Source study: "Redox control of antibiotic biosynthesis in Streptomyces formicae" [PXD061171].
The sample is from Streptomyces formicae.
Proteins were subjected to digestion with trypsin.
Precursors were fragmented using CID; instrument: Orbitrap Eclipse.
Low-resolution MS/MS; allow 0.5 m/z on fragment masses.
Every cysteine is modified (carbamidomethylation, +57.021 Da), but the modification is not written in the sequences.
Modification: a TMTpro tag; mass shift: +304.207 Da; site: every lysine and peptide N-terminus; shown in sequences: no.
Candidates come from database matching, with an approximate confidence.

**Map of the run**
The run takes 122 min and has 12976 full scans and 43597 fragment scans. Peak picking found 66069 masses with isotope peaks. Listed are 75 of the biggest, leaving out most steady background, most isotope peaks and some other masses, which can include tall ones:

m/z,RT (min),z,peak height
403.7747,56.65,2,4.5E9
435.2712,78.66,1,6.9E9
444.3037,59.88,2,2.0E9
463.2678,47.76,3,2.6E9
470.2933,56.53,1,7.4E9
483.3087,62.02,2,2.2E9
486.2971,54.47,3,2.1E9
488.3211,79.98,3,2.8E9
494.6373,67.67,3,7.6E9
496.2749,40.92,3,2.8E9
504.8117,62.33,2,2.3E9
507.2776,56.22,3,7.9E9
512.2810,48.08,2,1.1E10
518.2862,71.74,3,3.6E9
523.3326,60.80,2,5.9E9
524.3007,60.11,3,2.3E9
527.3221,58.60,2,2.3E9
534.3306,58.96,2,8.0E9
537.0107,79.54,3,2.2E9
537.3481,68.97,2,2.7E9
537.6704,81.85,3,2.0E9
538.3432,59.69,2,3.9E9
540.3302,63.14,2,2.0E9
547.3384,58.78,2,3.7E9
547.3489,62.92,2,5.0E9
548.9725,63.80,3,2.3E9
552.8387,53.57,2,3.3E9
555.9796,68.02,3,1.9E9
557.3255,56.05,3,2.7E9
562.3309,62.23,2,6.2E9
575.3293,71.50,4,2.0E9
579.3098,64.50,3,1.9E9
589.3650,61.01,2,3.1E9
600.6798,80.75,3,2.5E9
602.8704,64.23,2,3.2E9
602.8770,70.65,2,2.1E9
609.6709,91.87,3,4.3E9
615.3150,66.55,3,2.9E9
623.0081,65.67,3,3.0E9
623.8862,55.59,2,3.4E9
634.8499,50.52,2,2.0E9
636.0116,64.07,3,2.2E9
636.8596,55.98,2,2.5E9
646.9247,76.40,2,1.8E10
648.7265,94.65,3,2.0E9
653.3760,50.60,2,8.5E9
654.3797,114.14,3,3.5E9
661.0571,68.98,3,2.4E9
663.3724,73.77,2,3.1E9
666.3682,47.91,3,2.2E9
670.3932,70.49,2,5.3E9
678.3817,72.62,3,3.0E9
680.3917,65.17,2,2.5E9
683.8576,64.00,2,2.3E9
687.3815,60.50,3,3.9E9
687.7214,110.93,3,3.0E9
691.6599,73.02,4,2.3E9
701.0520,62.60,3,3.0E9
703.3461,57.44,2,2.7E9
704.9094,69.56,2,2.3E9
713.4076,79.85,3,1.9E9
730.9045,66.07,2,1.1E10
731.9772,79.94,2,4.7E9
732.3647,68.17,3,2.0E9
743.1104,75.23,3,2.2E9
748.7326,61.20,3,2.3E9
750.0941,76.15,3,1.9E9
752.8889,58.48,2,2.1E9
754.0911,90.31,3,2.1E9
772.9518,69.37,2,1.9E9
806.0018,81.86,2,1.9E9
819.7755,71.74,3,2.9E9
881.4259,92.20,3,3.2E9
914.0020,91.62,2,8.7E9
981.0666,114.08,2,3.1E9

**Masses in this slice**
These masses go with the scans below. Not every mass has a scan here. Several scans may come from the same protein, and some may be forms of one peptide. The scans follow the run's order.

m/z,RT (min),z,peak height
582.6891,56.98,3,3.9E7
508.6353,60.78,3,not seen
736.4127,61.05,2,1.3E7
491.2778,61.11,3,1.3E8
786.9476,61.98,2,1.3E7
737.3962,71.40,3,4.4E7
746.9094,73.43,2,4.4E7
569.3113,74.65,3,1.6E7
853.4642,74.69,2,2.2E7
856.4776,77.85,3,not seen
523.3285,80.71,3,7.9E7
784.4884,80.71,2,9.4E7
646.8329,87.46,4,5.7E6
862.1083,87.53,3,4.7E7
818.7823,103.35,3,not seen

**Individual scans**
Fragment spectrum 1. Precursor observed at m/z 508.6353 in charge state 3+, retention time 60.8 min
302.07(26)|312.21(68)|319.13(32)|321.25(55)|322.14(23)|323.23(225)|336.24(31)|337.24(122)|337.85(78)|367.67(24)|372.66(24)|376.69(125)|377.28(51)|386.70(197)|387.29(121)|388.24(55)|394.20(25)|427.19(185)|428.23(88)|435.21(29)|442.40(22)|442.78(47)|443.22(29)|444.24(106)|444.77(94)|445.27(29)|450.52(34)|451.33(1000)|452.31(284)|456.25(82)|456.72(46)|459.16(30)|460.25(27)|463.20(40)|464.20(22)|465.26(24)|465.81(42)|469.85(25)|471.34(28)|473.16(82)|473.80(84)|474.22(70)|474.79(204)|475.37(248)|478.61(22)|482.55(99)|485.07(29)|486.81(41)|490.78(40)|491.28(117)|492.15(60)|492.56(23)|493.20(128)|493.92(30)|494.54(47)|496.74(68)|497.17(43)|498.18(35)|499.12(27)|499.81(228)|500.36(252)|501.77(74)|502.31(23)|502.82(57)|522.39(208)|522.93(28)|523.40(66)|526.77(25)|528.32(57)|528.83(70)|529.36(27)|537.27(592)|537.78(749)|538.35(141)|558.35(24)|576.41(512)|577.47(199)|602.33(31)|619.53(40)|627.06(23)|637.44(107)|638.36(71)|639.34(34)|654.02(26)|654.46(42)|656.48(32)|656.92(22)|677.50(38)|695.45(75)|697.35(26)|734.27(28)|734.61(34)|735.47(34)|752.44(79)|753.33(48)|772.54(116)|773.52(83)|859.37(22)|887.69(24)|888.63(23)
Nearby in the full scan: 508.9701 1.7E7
Ions assigned:
m/z 451.33: y1
m/z 522.39: y2
m/z 637.44: y3
m/z 752.44: y4
m/z 376.69: y4^2+
m/z 474.79: y6^2+
m/z 576.41: b3
m/z 337.24: b4^2+
m/z 772.54: b5
m/z 386.70: b5^2+
m/z 444.24: b6^2+
m/z 537.78: b8^2+
m/z 452.31: y1 isotope
m/z 577.47: b3 isotope
m/z 753.33: y4 isotope
Ranking:
  ASLPVDDAK	99%
Protein: Phosphate transport system permease protein (KY5_3810, A0A291QB87)

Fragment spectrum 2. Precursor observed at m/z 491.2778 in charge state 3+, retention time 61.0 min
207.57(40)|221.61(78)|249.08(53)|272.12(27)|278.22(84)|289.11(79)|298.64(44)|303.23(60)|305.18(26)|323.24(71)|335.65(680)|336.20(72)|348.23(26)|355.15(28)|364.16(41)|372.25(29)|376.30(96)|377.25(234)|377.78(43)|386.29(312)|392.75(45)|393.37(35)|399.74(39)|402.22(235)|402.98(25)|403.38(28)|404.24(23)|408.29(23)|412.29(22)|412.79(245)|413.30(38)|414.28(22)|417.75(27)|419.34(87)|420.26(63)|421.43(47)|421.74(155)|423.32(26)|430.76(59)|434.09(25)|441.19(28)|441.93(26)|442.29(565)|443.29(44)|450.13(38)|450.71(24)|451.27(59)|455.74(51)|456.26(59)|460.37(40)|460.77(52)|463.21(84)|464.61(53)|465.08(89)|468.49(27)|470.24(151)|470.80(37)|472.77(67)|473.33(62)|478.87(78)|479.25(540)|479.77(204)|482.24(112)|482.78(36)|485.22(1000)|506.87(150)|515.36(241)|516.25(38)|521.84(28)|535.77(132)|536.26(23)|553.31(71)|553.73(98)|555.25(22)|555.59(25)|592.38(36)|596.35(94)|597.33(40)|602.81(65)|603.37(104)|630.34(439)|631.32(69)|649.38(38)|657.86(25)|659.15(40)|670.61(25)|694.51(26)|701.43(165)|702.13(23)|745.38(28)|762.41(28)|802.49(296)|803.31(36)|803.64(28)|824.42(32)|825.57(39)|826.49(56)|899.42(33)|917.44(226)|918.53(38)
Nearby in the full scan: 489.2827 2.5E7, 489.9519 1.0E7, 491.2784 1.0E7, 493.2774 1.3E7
Ions assigned:
m/z 289.11: y2
m/z 402.22: y3
m/z 515.36: y4
m/z 630.34: y5
m/z 701.43: y6
m/z 802.49: y7
m/z 917.44: y8
m/z 442.29: b1
m/z 278.22: b2^2+
m/z 335.65: b3^2+
m/z 386.29: b4^2+
m/z 421.74: b5^2+
m/z 479.25: b6^2+
m/z 535.77: b7^2+
m/z 506.87: y9-H2O^2+
m/z 412.79: b5-H2O^2+
m/z 470.24: b6-H2O^2+
m/z 485.22: parent-H2O^3+
m/z 443.29: b1 isotope
m/z 516.25: y4 isotope
m/z 631.32: y5 isotope
m/z 803.31: y7 isotope
m/z 918.53: y8 isotope
Ranking:
  HIDTADLLNR	99%
Protein: Phosphate acetyltransferase (KY5_5551c, A0A291QFT0)

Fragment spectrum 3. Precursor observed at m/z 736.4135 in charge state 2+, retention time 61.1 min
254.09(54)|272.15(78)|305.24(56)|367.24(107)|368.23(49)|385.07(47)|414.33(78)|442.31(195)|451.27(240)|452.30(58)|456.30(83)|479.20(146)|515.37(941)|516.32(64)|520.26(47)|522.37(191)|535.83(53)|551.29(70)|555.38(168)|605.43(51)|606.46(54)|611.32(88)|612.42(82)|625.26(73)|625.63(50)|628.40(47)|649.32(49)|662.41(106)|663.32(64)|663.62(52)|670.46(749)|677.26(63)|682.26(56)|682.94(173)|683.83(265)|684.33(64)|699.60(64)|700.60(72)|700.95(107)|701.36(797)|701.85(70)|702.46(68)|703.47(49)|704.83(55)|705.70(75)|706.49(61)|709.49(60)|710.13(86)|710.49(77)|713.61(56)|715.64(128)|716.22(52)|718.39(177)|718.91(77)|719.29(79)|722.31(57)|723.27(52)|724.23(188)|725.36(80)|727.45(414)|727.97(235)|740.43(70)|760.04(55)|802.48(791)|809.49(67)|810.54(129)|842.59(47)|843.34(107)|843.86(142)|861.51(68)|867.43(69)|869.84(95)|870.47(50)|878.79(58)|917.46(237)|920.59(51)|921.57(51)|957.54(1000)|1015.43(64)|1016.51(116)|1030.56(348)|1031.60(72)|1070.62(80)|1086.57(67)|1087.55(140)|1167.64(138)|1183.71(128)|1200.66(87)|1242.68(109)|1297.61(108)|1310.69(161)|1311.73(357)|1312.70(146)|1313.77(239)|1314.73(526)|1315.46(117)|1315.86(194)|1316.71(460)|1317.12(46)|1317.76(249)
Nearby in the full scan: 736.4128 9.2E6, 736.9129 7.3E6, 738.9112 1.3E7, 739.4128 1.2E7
The same neutral mass as scan 2, in a different charge state and at about the same time. The peaks in common include scan 2's b1, y4, y6, y7 and y8.
Ions assigned:
m/z 515.37: y4
m/z 701.36: y6
m/z 802.48: y7
m/z 917.46: y8
m/z 1030.56: y9
m/z 442.31: b1
m/z 555.38: b2
m/z 670.46: b3
m/z 842.59: b5
m/z 957.54: b6
m/z 1070.62: b7
m/z 1183.71: b8
m/z 1297.61: b9
m/z 272.15: y2-NH3
m/z 684.33: y6-NH3
m/z 414.33: a1
m/z 727.45: parent-H2O^2+
m/z 516.32: y4 isotope
m/z 1031.60: y9 isotope
Ranking:
  HIDTADLLNR	99%
Protein: Phosphate acetyltransferase (KY5_5551c, A0A291QFT0)

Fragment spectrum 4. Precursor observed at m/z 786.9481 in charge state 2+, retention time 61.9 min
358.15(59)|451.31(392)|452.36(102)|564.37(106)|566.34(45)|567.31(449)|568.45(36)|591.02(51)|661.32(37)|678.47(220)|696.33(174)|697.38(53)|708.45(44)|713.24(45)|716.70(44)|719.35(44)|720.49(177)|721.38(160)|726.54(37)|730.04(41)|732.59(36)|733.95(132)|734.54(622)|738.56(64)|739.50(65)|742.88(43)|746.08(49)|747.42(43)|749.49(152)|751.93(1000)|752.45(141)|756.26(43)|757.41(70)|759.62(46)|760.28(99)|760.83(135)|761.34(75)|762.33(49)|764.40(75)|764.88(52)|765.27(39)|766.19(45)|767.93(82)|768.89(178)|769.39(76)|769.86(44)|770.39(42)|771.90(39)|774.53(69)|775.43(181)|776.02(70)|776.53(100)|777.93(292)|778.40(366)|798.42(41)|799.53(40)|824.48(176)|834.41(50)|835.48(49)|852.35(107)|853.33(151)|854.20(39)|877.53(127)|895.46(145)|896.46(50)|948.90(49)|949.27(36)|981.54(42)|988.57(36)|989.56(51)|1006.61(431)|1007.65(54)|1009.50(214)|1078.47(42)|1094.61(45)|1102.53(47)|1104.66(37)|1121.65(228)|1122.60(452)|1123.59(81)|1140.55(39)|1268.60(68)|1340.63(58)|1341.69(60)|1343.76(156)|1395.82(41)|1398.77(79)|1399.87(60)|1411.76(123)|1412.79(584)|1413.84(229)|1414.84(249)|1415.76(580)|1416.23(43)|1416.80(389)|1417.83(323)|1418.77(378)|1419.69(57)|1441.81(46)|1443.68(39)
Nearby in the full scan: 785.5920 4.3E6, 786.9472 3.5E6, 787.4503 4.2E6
Ions assigned:
m/z 451.31: y1
m/z 564.37: y2
m/z 678.47: y3
m/z 749.49: y4
m/z 877.53: y5
m/z 1006.61: y6
m/z 1121.65: y7
m/z 567.31: b2
m/z 696.33: b3
m/z 824.48: b4
m/z 895.46: b5
m/z 1009.50: b6
m/z 1122.60: b7
m/z 988.57: y6-H2O
m/z 989.56: y6-NH3
m/z 981.54: a6
m/z 1094.61: a7
m/z 778.40: parent-H2O^2+
m/z 568.45: b2 isotope
m/z 697.38: b3 isotope
m/z 896.46: b5 isotope
m/z 1007.65: y6 isotope
m/z 1123.59: b7 isotope
Ranking:
  FDEQANIK	99%
Protein: Polyphosphate kinase (ppk, A0A291QBH5)

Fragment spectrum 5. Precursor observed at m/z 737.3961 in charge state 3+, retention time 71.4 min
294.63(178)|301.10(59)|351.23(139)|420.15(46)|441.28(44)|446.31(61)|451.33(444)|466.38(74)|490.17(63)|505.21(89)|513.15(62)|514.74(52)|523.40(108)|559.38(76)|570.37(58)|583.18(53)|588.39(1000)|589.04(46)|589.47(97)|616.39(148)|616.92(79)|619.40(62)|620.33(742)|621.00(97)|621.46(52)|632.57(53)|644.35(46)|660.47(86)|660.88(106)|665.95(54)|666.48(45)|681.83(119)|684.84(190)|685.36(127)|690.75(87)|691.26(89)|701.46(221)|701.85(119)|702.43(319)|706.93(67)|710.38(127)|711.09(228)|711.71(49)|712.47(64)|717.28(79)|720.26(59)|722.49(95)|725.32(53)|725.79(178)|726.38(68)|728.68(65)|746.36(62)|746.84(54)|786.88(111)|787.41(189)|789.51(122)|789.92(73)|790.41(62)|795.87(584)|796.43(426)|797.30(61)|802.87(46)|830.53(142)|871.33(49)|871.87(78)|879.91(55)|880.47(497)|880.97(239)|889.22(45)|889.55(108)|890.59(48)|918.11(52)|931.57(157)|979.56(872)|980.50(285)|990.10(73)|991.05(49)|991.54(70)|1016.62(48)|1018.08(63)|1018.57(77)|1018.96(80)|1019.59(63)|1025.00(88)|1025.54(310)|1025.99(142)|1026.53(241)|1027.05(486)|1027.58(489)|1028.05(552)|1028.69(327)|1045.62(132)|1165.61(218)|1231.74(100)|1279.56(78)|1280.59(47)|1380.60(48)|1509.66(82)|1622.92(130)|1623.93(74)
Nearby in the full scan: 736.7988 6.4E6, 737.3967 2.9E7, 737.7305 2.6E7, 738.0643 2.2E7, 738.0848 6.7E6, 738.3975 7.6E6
Ions assigned:
m/z 451.33: y1
m/z 588.39: y2
m/z 294.63: y2^2+
m/z 701.46: y3
m/z 351.23: y3^2+
m/z 830.53: y4
m/z 931.57: y5
m/z 466.38: y5^2+
m/z 1045.62: y6
m/z 523.40: y6^2+
m/z 1231.74: y7
m/z 616.39: y7^2+
m/z 665.95: y8^2+
m/z 795.87: y10^2+
m/z 918.11: y12^2+
m/z 505.21: b2
m/z 620.33: b3
m/z 717.28: b4
m/z 979.56: b6
m/z 1165.61: b7
m/z 1279.56: b8
m/z 1380.60: b9
m/z 691.26: b9^2+
m/z 1509.66: b10
m/z 1622.92: b11
m/z 570.37: y2-H2O
m/z 681.83: b9-H2O^2+
m/z 746.36: b10-H2O^2+
m/z 802.87: b11-H2O^2+
m/z 787.41: y10-NH3^2+ or y10-H2O^2+
m/z 880.47: b5 or b12^2+
m/z 980.50: b6 isotope
m/z 1280.59: b8 isotope
m/z 1623.93: b11 isotope
Ranking:
  AEDPYVWNTELHK	99%
Protein: Putative secreted protein (KY5_0677, A0A291Q2H6)

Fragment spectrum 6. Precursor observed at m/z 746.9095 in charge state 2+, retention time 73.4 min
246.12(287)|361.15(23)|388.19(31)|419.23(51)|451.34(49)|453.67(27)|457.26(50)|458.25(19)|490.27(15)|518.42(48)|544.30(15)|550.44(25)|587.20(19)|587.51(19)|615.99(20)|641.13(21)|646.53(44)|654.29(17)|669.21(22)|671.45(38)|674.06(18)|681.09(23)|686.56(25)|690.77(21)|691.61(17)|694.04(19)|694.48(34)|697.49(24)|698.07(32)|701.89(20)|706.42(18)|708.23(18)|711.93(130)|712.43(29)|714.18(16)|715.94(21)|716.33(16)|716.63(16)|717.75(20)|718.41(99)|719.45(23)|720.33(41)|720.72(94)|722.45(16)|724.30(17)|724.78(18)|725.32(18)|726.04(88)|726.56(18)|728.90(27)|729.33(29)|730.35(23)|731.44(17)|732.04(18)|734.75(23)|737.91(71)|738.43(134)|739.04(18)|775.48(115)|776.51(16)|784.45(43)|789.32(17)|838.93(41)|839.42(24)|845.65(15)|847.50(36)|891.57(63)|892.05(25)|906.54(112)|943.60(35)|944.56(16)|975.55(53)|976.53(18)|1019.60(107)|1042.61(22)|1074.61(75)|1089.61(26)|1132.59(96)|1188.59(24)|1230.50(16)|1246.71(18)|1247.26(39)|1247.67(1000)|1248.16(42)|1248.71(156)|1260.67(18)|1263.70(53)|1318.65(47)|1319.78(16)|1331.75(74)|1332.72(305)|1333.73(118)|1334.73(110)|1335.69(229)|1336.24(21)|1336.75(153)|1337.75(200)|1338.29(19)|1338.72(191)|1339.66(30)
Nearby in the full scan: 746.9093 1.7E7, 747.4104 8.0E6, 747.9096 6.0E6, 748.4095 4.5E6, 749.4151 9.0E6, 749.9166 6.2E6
Ions assigned:
m/z 246.12: y2
m/z 361.15: y3
m/z 718.41: y6
m/z 847.50: y7
m/z 975.55: y8
m/z 1074.61: y9
m/z 419.23: b1
m/z 518.42: b2
m/z 646.53: b3
m/z 775.48: b4
m/z 906.54: b5
m/z 1019.60: b6
m/z 1132.59: b7
m/z 1247.67: b8
m/z 1318.65: b9
m/z 457.26: y4-NH3
m/z 737.91: parent-H2O^2+
m/z 458.25: y4-NH3 isotope
m/z 719.45: y6 isotope
m/z 776.51: b4 isotope
m/z 976.53: y8 isotope
m/z 1319.78: b9 isotope
Ranking:
  NVQEMLIDAR	99%
Protein: Polyphosphate kinase (ppk, A0A291QBH5)

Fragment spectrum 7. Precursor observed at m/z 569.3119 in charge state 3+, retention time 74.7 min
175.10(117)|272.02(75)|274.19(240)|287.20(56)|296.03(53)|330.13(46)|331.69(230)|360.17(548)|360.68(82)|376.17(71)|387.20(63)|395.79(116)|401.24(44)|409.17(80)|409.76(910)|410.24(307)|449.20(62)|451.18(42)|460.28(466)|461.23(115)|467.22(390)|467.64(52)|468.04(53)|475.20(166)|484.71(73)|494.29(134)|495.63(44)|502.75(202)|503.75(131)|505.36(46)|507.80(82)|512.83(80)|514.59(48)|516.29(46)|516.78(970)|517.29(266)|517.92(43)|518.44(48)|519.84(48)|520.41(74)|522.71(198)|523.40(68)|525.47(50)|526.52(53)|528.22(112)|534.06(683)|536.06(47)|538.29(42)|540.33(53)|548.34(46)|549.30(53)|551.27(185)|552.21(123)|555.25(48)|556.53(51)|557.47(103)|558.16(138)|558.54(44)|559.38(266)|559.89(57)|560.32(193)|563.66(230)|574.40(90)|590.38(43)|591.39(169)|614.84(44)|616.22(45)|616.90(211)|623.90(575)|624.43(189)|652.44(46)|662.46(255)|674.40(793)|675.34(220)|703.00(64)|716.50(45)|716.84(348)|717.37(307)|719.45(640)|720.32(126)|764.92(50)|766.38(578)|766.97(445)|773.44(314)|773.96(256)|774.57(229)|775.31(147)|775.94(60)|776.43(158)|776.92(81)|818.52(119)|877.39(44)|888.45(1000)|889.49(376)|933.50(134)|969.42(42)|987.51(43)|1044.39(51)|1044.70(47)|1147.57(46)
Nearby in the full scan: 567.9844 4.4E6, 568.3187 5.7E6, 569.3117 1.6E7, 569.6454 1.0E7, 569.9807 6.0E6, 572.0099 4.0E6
Ions assigned:
m/z 175.10: y1
m/z 274.19: y2
m/z 460.28: y3
m/z 559.38: y4
m/z 674.40: y5
m/z 773.44: y6
m/z 387.20: y6^2+
m/z 888.45: y7
m/z 987.51: y8
m/z 494.29: y8^2+
m/z 1044.70: y9
m/z 522.71: y9^2+
m/z 591.39: b3
m/z 662.46: b4
m/z 719.45: b5
m/z 818.52: b6
m/z 409.76: b6^2+
m/z 933.50: b7
m/z 467.22: b7^2+
m/z 516.78: b8^2+
m/z 1147.57: b9
m/z 623.90: b10^2+
m/z 716.84: b11^2+
m/z 766.38: b12^2+
m/z 507.80: b8-H2O^2+
m/z 574.40: b9^2+ or b3-NH3
m/z 563.66: parent-H2O^3+
m/z 461.23: y3 isotope
m/z 675.34: y5 isotope
m/z 720.32: b5 isotope
m/z 889.49: y7 isotope
Ranking:
  ASQAGVDVDVWVR	99%
Protein: Polyphosphate kinase (ppk, A0A291QBH5)

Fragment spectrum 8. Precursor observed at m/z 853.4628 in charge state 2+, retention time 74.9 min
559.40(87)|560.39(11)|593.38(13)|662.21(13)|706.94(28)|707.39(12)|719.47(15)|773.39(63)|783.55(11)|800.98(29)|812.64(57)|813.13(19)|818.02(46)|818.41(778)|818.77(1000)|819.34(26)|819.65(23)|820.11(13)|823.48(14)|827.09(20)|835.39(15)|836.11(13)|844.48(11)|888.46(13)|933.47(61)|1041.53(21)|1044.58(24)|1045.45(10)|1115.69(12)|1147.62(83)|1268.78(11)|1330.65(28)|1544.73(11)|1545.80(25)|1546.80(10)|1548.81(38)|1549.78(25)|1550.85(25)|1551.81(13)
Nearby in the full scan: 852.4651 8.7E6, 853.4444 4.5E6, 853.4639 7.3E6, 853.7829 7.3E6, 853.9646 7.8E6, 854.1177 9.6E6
The same neutral mass as scan 7, at another charge and at about the same time. Shared peaks include that scan's b6, b7, b9, y4, y6 and y9.
Ions assigned:
m/z 559.40: y4
m/z 773.39: y6
m/z 1044.58: y9
m/z 1330.65: y12
m/z 818.41: b6
m/z 933.47: b7
m/z 1147.62: b9
m/z 560.39: y4 isotope
m/z 1045.45: y9 isotope
Ranking:
  ASQAGVDVDVWVR	99%
Protein: Polyphosphate kinase (ppk, A0A291QBH5)

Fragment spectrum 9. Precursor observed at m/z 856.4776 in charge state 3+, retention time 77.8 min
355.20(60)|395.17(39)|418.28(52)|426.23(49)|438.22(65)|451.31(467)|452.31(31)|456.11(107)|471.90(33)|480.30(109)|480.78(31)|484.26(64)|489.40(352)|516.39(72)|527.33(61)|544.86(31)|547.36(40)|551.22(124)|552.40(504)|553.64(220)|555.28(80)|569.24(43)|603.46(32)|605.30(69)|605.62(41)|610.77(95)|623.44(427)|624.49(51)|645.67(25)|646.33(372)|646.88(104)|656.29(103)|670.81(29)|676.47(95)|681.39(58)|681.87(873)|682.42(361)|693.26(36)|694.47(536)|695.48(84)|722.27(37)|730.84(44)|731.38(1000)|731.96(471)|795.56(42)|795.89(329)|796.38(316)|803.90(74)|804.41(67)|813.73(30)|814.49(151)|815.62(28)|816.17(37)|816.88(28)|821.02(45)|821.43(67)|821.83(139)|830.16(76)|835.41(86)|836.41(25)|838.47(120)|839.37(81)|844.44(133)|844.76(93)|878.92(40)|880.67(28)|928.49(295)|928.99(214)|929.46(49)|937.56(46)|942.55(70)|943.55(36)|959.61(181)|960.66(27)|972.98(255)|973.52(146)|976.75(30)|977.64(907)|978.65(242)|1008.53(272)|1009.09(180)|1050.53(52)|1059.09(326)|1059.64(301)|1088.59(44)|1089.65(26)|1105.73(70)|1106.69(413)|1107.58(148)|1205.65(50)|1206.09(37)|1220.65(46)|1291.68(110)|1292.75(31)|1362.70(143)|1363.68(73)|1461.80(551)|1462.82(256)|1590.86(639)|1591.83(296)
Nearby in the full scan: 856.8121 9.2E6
Ions assigned:
m/z 451.31: y1
m/z 552.40: y2
m/z 623.44: y3
m/z 694.47: y4
m/z 880.67: y6
m/z 977.64: y7
m/z 489.40: y7^2+
m/z 1106.69: y8
m/z 1205.65: y9
m/z 603.46: y9^2+
m/z 418.28: b1
m/z 547.36: b2
m/z 814.49: b5
m/z 942.55: b6
m/z 1105.73: b7
m/z 1220.65: b8
m/z 1291.68: b9
m/z 646.33: b9^2+
m/z 1362.70: b10
m/z 681.87: b10^2+
m/z 1461.80: b11
m/z 731.38: b11^2+
m/z 1590.86: b12
m/z 795.89: b12^2+
m/z 844.44: b13^2+
m/z 937.56: b15^2+
m/z 972.98: b16^2+
m/z 1008.53: b17^2+
m/z 1059.09: b18^2+
m/z 676.47: y4-H2O
m/z 959.61: y7-H2O
m/z 835.41: b13-H2O^2+
m/z 928.49: b15-H2O^2+
m/z 452.31: y1 isotope
m/z 624.49: y3 isotope
m/z 695.48: y4 isotope
m/z 815.62: b5 isotope
m/z 943.55: b6 isotope
m/z 978.65: y7 isotope
m/z 1107.58: y8 isotope
m/z 1292.75: b9 isotope
m/z 1363.68: b10 isotope
m/z 1591.83: b12 isotope
Ranking:
  IEGPIQYDAAVEPSVAATK	99%
Protein: Phosphate acetyltransferase (KY5_5551c, A0A291QFT0)

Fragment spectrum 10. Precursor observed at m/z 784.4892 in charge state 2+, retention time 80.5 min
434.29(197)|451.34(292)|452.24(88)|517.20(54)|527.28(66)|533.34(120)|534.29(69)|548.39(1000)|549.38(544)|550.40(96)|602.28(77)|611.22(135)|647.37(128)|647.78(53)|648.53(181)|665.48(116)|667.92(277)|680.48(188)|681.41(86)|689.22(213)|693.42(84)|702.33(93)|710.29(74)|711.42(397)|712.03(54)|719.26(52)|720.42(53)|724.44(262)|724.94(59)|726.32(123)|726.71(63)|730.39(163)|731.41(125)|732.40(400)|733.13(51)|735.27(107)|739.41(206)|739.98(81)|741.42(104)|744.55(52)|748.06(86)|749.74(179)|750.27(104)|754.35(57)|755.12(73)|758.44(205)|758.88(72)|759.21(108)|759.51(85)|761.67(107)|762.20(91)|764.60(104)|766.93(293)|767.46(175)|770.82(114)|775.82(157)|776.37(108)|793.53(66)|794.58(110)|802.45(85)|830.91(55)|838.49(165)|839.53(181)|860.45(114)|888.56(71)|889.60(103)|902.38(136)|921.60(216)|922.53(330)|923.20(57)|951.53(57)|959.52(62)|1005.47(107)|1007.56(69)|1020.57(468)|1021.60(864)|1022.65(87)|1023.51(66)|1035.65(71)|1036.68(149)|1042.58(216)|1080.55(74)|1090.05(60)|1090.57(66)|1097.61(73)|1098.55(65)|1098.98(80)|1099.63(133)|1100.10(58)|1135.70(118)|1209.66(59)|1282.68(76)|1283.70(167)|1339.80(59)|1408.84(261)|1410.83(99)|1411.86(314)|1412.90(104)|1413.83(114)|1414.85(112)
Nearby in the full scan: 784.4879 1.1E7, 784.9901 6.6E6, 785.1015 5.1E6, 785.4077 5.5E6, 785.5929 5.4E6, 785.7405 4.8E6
Ions assigned:
m/z 451.34: y1
m/z 548.39: y2
m/z 647.37: y3
m/z 888.56: y5
m/z 1035.65: y6
m/z 434.29: b1
m/z 533.34: b2
m/z 680.48: b3
m/z 793.53: b4
m/z 921.60: b5
m/z 1020.57: b6
m/z 1099.63: b7-H2O
m/z 452.24: y1 isotope
m/z 681.41: b3 isotope
Ranking:
  EVFLQVPK	99%
Protein: Phosphate transport system permease protein (KY5_3810, A0A291QB87)

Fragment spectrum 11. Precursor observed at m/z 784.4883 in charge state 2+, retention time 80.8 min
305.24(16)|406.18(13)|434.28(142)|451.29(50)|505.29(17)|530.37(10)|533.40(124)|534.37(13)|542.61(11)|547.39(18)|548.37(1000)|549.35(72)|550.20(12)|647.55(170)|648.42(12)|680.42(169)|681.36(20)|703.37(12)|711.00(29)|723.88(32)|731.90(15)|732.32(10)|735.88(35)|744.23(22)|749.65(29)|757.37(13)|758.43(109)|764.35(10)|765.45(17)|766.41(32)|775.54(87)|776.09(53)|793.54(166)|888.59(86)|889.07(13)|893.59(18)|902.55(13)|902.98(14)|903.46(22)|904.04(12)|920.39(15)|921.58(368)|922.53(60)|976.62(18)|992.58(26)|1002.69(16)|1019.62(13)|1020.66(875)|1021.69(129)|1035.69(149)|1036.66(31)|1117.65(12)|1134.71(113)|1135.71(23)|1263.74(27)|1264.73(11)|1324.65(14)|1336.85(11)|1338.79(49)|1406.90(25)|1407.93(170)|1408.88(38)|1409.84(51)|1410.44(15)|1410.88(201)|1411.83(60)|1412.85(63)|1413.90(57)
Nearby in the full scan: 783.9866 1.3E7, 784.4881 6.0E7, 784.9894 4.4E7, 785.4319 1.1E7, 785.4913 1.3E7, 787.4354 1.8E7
The same precursor as scan 10 and at about the same time. Recurring here: scan 10's b4, b5, b6, y1, y2, y3, y5 and y6.
Ions assigned:
m/z 451.29: y1
m/z 548.37: y2
m/z 647.55: y3
m/z 888.59: y5
m/z 1035.69: y6
m/z 1134.71: y7
m/z 434.28: b1
m/z 533.40: b2
m/z 680.42: b3
m/z 793.54: b4
m/z 921.58: b5
m/z 1020.66: b6
m/z 758.43: y4-NH3
m/z 903.46: b5-H2O
m/z 992.58: a6
m/z 534.37: b2 isotope
m/z 549.35: y2 isotope
m/z 648.42: y3 isotope
m/z 681.36: b3 isotope
m/z 922.53: b5 isotope
m/z 1021.69: b6 isotope
m/z 1036.66: y6 isotope
m/z 1135.71: y7 isotope
Ranking:
  EVFLQVPK	99%
Protein: Phosphate transport system permease protein (KY5_3810, A0A291QB87)

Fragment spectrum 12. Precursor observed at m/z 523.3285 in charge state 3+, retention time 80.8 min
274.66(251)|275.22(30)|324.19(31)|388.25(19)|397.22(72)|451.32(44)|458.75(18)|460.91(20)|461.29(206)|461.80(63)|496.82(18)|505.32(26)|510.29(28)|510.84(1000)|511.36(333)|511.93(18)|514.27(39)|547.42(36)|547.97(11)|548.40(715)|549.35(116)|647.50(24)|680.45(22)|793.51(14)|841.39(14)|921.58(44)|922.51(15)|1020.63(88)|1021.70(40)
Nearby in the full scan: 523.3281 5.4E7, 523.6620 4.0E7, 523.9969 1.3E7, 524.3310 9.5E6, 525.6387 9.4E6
The same neutral mass as scan 10, at another charge and at about the same time. Recurring here: scan 10's b3, b4, b5, b6, y1, y2 and y3.
Ions assigned:
m/z 451.32: y1
m/z 548.40: y2
m/z 274.66: y2^2+
m/z 647.50: y3
m/z 324.19: y3^2+
m/z 680.45: b3
m/z 793.51: b4
m/z 397.22: b4^2+
m/z 921.58: b5
m/z 461.29: b5^2+
m/z 1020.63: b6
m/z 510.84: b6^2+
m/z 505.32: a2
m/z 549.35: y2 isotope
m/z 922.51: b5 isotope
m/z 1021.70: b6 isotope
Ranking:
  EVFLQVPK	99%
Protein: Phosphate transport system permease protein (KY5_3810, A0A291QB87)

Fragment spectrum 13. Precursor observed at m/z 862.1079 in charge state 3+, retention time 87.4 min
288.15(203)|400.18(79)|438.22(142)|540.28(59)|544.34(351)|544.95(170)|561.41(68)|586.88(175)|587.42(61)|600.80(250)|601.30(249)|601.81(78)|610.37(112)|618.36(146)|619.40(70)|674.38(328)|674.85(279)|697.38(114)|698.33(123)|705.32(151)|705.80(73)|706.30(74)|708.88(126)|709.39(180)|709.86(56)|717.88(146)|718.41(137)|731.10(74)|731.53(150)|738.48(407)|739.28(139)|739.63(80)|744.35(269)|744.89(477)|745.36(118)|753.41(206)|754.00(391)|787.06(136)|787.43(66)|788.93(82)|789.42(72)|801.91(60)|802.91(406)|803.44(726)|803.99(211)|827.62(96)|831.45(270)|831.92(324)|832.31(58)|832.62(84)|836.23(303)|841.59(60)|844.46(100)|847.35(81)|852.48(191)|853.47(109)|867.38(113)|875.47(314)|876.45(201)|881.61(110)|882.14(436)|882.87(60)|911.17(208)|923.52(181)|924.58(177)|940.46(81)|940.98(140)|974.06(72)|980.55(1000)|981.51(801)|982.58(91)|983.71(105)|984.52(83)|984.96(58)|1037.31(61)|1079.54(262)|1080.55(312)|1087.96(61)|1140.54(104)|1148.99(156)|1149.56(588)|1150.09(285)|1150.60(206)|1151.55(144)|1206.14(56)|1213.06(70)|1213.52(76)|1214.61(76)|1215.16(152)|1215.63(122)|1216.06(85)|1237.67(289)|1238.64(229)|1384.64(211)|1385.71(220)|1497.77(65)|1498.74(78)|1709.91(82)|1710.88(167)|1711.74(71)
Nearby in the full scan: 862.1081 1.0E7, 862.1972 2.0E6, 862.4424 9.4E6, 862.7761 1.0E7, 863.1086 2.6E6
Ions assigned:
m/z 288.15: y2
m/z 561.41: y5
m/z 618.36: y6
m/z 705.32: y7
m/z 852.48: y8
m/z 923.52: y9
m/z 980.55: y10
m/z 1079.54: y11
m/z 540.28: y11^2+
m/z 1237.67: y13
m/z 1384.64: y14
m/z 1497.77: y15
m/z 1709.91: y17
m/z 610.37: b3
m/z 738.48: b4
m/z 875.47: b5
m/z 438.22: b5^2+
m/z 600.80: b8^2+
m/z 674.38: b9^2+
m/z 717.88: b10^2+
m/z 753.41: b11^2+
m/z 802.91: b12^2+
m/z 831.92: b13^2+
m/z 867.38: b14^2+
m/z 940.98: b15^2+
m/z 1149.56: b20^2+
m/z 544.34: b7^2+ or y5-NH3
m/z 1140.54: b20-NH3^2+ or b20-H2O^2+
m/z 739.28: b4 isotope
m/z 853.47: y8 isotope
m/z 876.45: b5 isotope
m/z 981.51: y10 isotope
m/z 1238.64: y13 isotope
m/z 1385.71: y14 isotope
Ranking:
  YAAQHPDIFSAVGAFSGGTDLR	99%
Protein: Putative secreted protein (KY5_0677, A0A291Q2H6)

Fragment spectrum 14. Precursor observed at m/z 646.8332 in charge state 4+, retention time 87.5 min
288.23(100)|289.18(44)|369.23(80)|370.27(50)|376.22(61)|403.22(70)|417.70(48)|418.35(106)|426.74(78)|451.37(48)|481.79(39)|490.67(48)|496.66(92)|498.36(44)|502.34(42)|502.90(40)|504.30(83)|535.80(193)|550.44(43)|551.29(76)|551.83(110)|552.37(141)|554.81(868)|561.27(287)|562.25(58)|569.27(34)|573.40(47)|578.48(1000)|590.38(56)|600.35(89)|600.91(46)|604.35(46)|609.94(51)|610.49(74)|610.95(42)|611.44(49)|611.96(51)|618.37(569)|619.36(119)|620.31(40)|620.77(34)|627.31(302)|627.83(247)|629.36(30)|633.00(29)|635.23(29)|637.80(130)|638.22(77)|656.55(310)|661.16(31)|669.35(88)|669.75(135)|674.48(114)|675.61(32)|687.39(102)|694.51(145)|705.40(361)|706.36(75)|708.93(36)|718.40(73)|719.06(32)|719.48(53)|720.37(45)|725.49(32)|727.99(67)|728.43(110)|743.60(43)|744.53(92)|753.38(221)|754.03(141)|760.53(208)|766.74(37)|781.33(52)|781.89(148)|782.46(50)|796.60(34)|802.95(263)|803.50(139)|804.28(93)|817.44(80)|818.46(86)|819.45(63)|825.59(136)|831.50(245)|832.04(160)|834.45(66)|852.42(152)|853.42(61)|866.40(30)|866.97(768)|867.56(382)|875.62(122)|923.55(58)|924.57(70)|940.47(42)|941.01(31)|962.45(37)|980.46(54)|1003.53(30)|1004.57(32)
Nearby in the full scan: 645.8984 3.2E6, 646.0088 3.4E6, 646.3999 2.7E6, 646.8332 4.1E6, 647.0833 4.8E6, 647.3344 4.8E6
The same neutral mass as scan 13, at another charge and at about the same time. The peaks in common include scan 13's b14^2+, y2, y5, y6, y7, y8, y9 and y10.
Ions assigned:
m/z 288.23: y2
m/z 403.22: y3
m/z 504.30: y4
m/z 561.27: y5
m/z 618.37: y6
m/z 705.40: y7
m/z 852.42: y8
m/z 923.55: y9
m/z 980.46: y10
m/z 875.62: b5
m/z 674.48: b9^2+
m/z 753.38: b11^2+
m/z 802.95: b12^2+
m/z 831.50: b13^2+
m/z 866.97: b14^2+
m/z 600.35: y6-H2O
m/z 687.39: y7-H2O
m/z 744.53: b11-H2O^2+
m/z 562.25: y5 isotope
m/z 706.36: y7 isotope
m/z 853.42: y8 isotope
Ranking:
  YAAQHPDIFSAVGAFSGGTDLR	99%
Protein: Putative secreted protein (KY5_0677, A0A291Q2H6)

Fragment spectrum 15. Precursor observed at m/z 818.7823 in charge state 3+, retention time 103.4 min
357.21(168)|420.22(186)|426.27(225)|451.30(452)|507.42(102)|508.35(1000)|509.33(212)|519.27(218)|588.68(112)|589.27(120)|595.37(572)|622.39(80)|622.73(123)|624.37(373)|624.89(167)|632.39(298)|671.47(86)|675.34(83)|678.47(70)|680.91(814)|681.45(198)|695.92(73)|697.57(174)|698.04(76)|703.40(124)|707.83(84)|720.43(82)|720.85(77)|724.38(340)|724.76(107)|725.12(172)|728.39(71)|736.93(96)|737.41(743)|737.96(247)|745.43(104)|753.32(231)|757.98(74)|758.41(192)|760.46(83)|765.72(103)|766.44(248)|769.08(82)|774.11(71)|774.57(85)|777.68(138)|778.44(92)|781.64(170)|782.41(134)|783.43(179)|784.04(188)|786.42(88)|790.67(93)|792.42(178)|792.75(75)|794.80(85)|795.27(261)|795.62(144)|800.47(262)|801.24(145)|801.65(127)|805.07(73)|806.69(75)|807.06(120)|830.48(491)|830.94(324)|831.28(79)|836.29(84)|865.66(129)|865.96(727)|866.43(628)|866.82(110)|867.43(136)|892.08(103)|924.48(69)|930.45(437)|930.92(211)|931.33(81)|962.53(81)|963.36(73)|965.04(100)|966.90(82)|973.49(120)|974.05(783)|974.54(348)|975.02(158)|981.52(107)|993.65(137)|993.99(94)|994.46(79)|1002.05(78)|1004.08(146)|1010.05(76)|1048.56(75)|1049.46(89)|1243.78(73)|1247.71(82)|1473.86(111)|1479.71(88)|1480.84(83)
Ions assigned:
m/z 451.30: y1
m/z 508.35: y2
m/z 595.37: y3
m/z 724.38: y4
m/z 866.43: y6
m/z 981.52: y7
m/z 697.57: y11^2+
m/z 962.53: b7
m/z 589.27: b9^2+
m/z 1247.71: b10
m/z 624.37: b10^2+
m/z 680.91: b11^2+
m/z 1473.86: b12
m/z 737.41: b12^2+
m/z 830.48: b14^2+
m/z 865.96: b15^2+
m/z 930.45: b16^2+
m/z 974.05: b17^2+
m/z 728.39: b12-H2O^2+
m/z 965.04: b17-H2O^2+
m/z 993.65: b18-H2O^2+
m/z 509.33: y2 isotope
Ranking:
  TSGDSPIVDALIDAAESGK	99%
Protein: Polyphosphate kinase (ppk, A0A291QBH5)

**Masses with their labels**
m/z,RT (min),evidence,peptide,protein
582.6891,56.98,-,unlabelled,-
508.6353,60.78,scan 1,ASLPVDDAK,Phosphate transport system permease protein (A0A291QB87)
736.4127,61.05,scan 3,HIDTADLLNR,Phosphate acetyltransferase (A0A291QFT0)
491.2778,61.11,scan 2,HIDTADLLNR,Phosphate acetyltransferase (A0A291QFT0)
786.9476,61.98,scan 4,FDEQANIK,ppk
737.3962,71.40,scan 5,AEDPYVWNTELHK,Putative secreted protein (A0A291Q2H6)
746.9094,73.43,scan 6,NVQEMLIDAR,ppk
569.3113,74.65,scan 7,ASQAGVDVDVWVR,ppk
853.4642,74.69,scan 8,ASQAGVDVDVWVR,ppk
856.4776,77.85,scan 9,IEGPIQYDAAVEPSVAATK,Phosphate acetyltransferase (A0A291QFT0)
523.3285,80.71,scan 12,EVFLQVPK,Phosphate transport system permease protein (A0A291QB87)
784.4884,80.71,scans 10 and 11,EVFLQVPK,Phosphate transport system permease protein (A0A291QB87)
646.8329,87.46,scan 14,YAAQHPDIFSAVGAFSGGTDLR,Putative secreted protein (A0A291Q2H6)
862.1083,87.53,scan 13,YAAQHPDIFSAVGAFSGGTDLR,Putative secreted protein (A0A291Q2H6)
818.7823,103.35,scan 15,TSGDSPIVDALIDAAESGK,ppk

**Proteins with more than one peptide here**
- Scans 1, 10, 11 and 12: 2 peptides of Phosphate transport system permease protein (KY5_3810, A0A291QB87). These scans cover residues 9-17 and 212-219 of its 340 residues.
- Scans 2, 3 and 9: 2 peptides of Phosphate acetyltransferase (KY5_5551c, A0A291QFT0). These scans cover residues 344-353 and 597-615 of its 695 residues.
- Scans 4, 6, 7, 8 and 15: 4 peptides of Polyphosphate kinase (ppk, A0A291QBH5). These scans cover residues 467-485, 497-504, 643-655 and 765-774 of its 783 residues.
- Scans 5, 13 and 14: 2 peptides of Putative secreted protein (KY5_0677, A0A291Q2H6). These scans cover residues 214-235 and 321-333 of its 385 residues.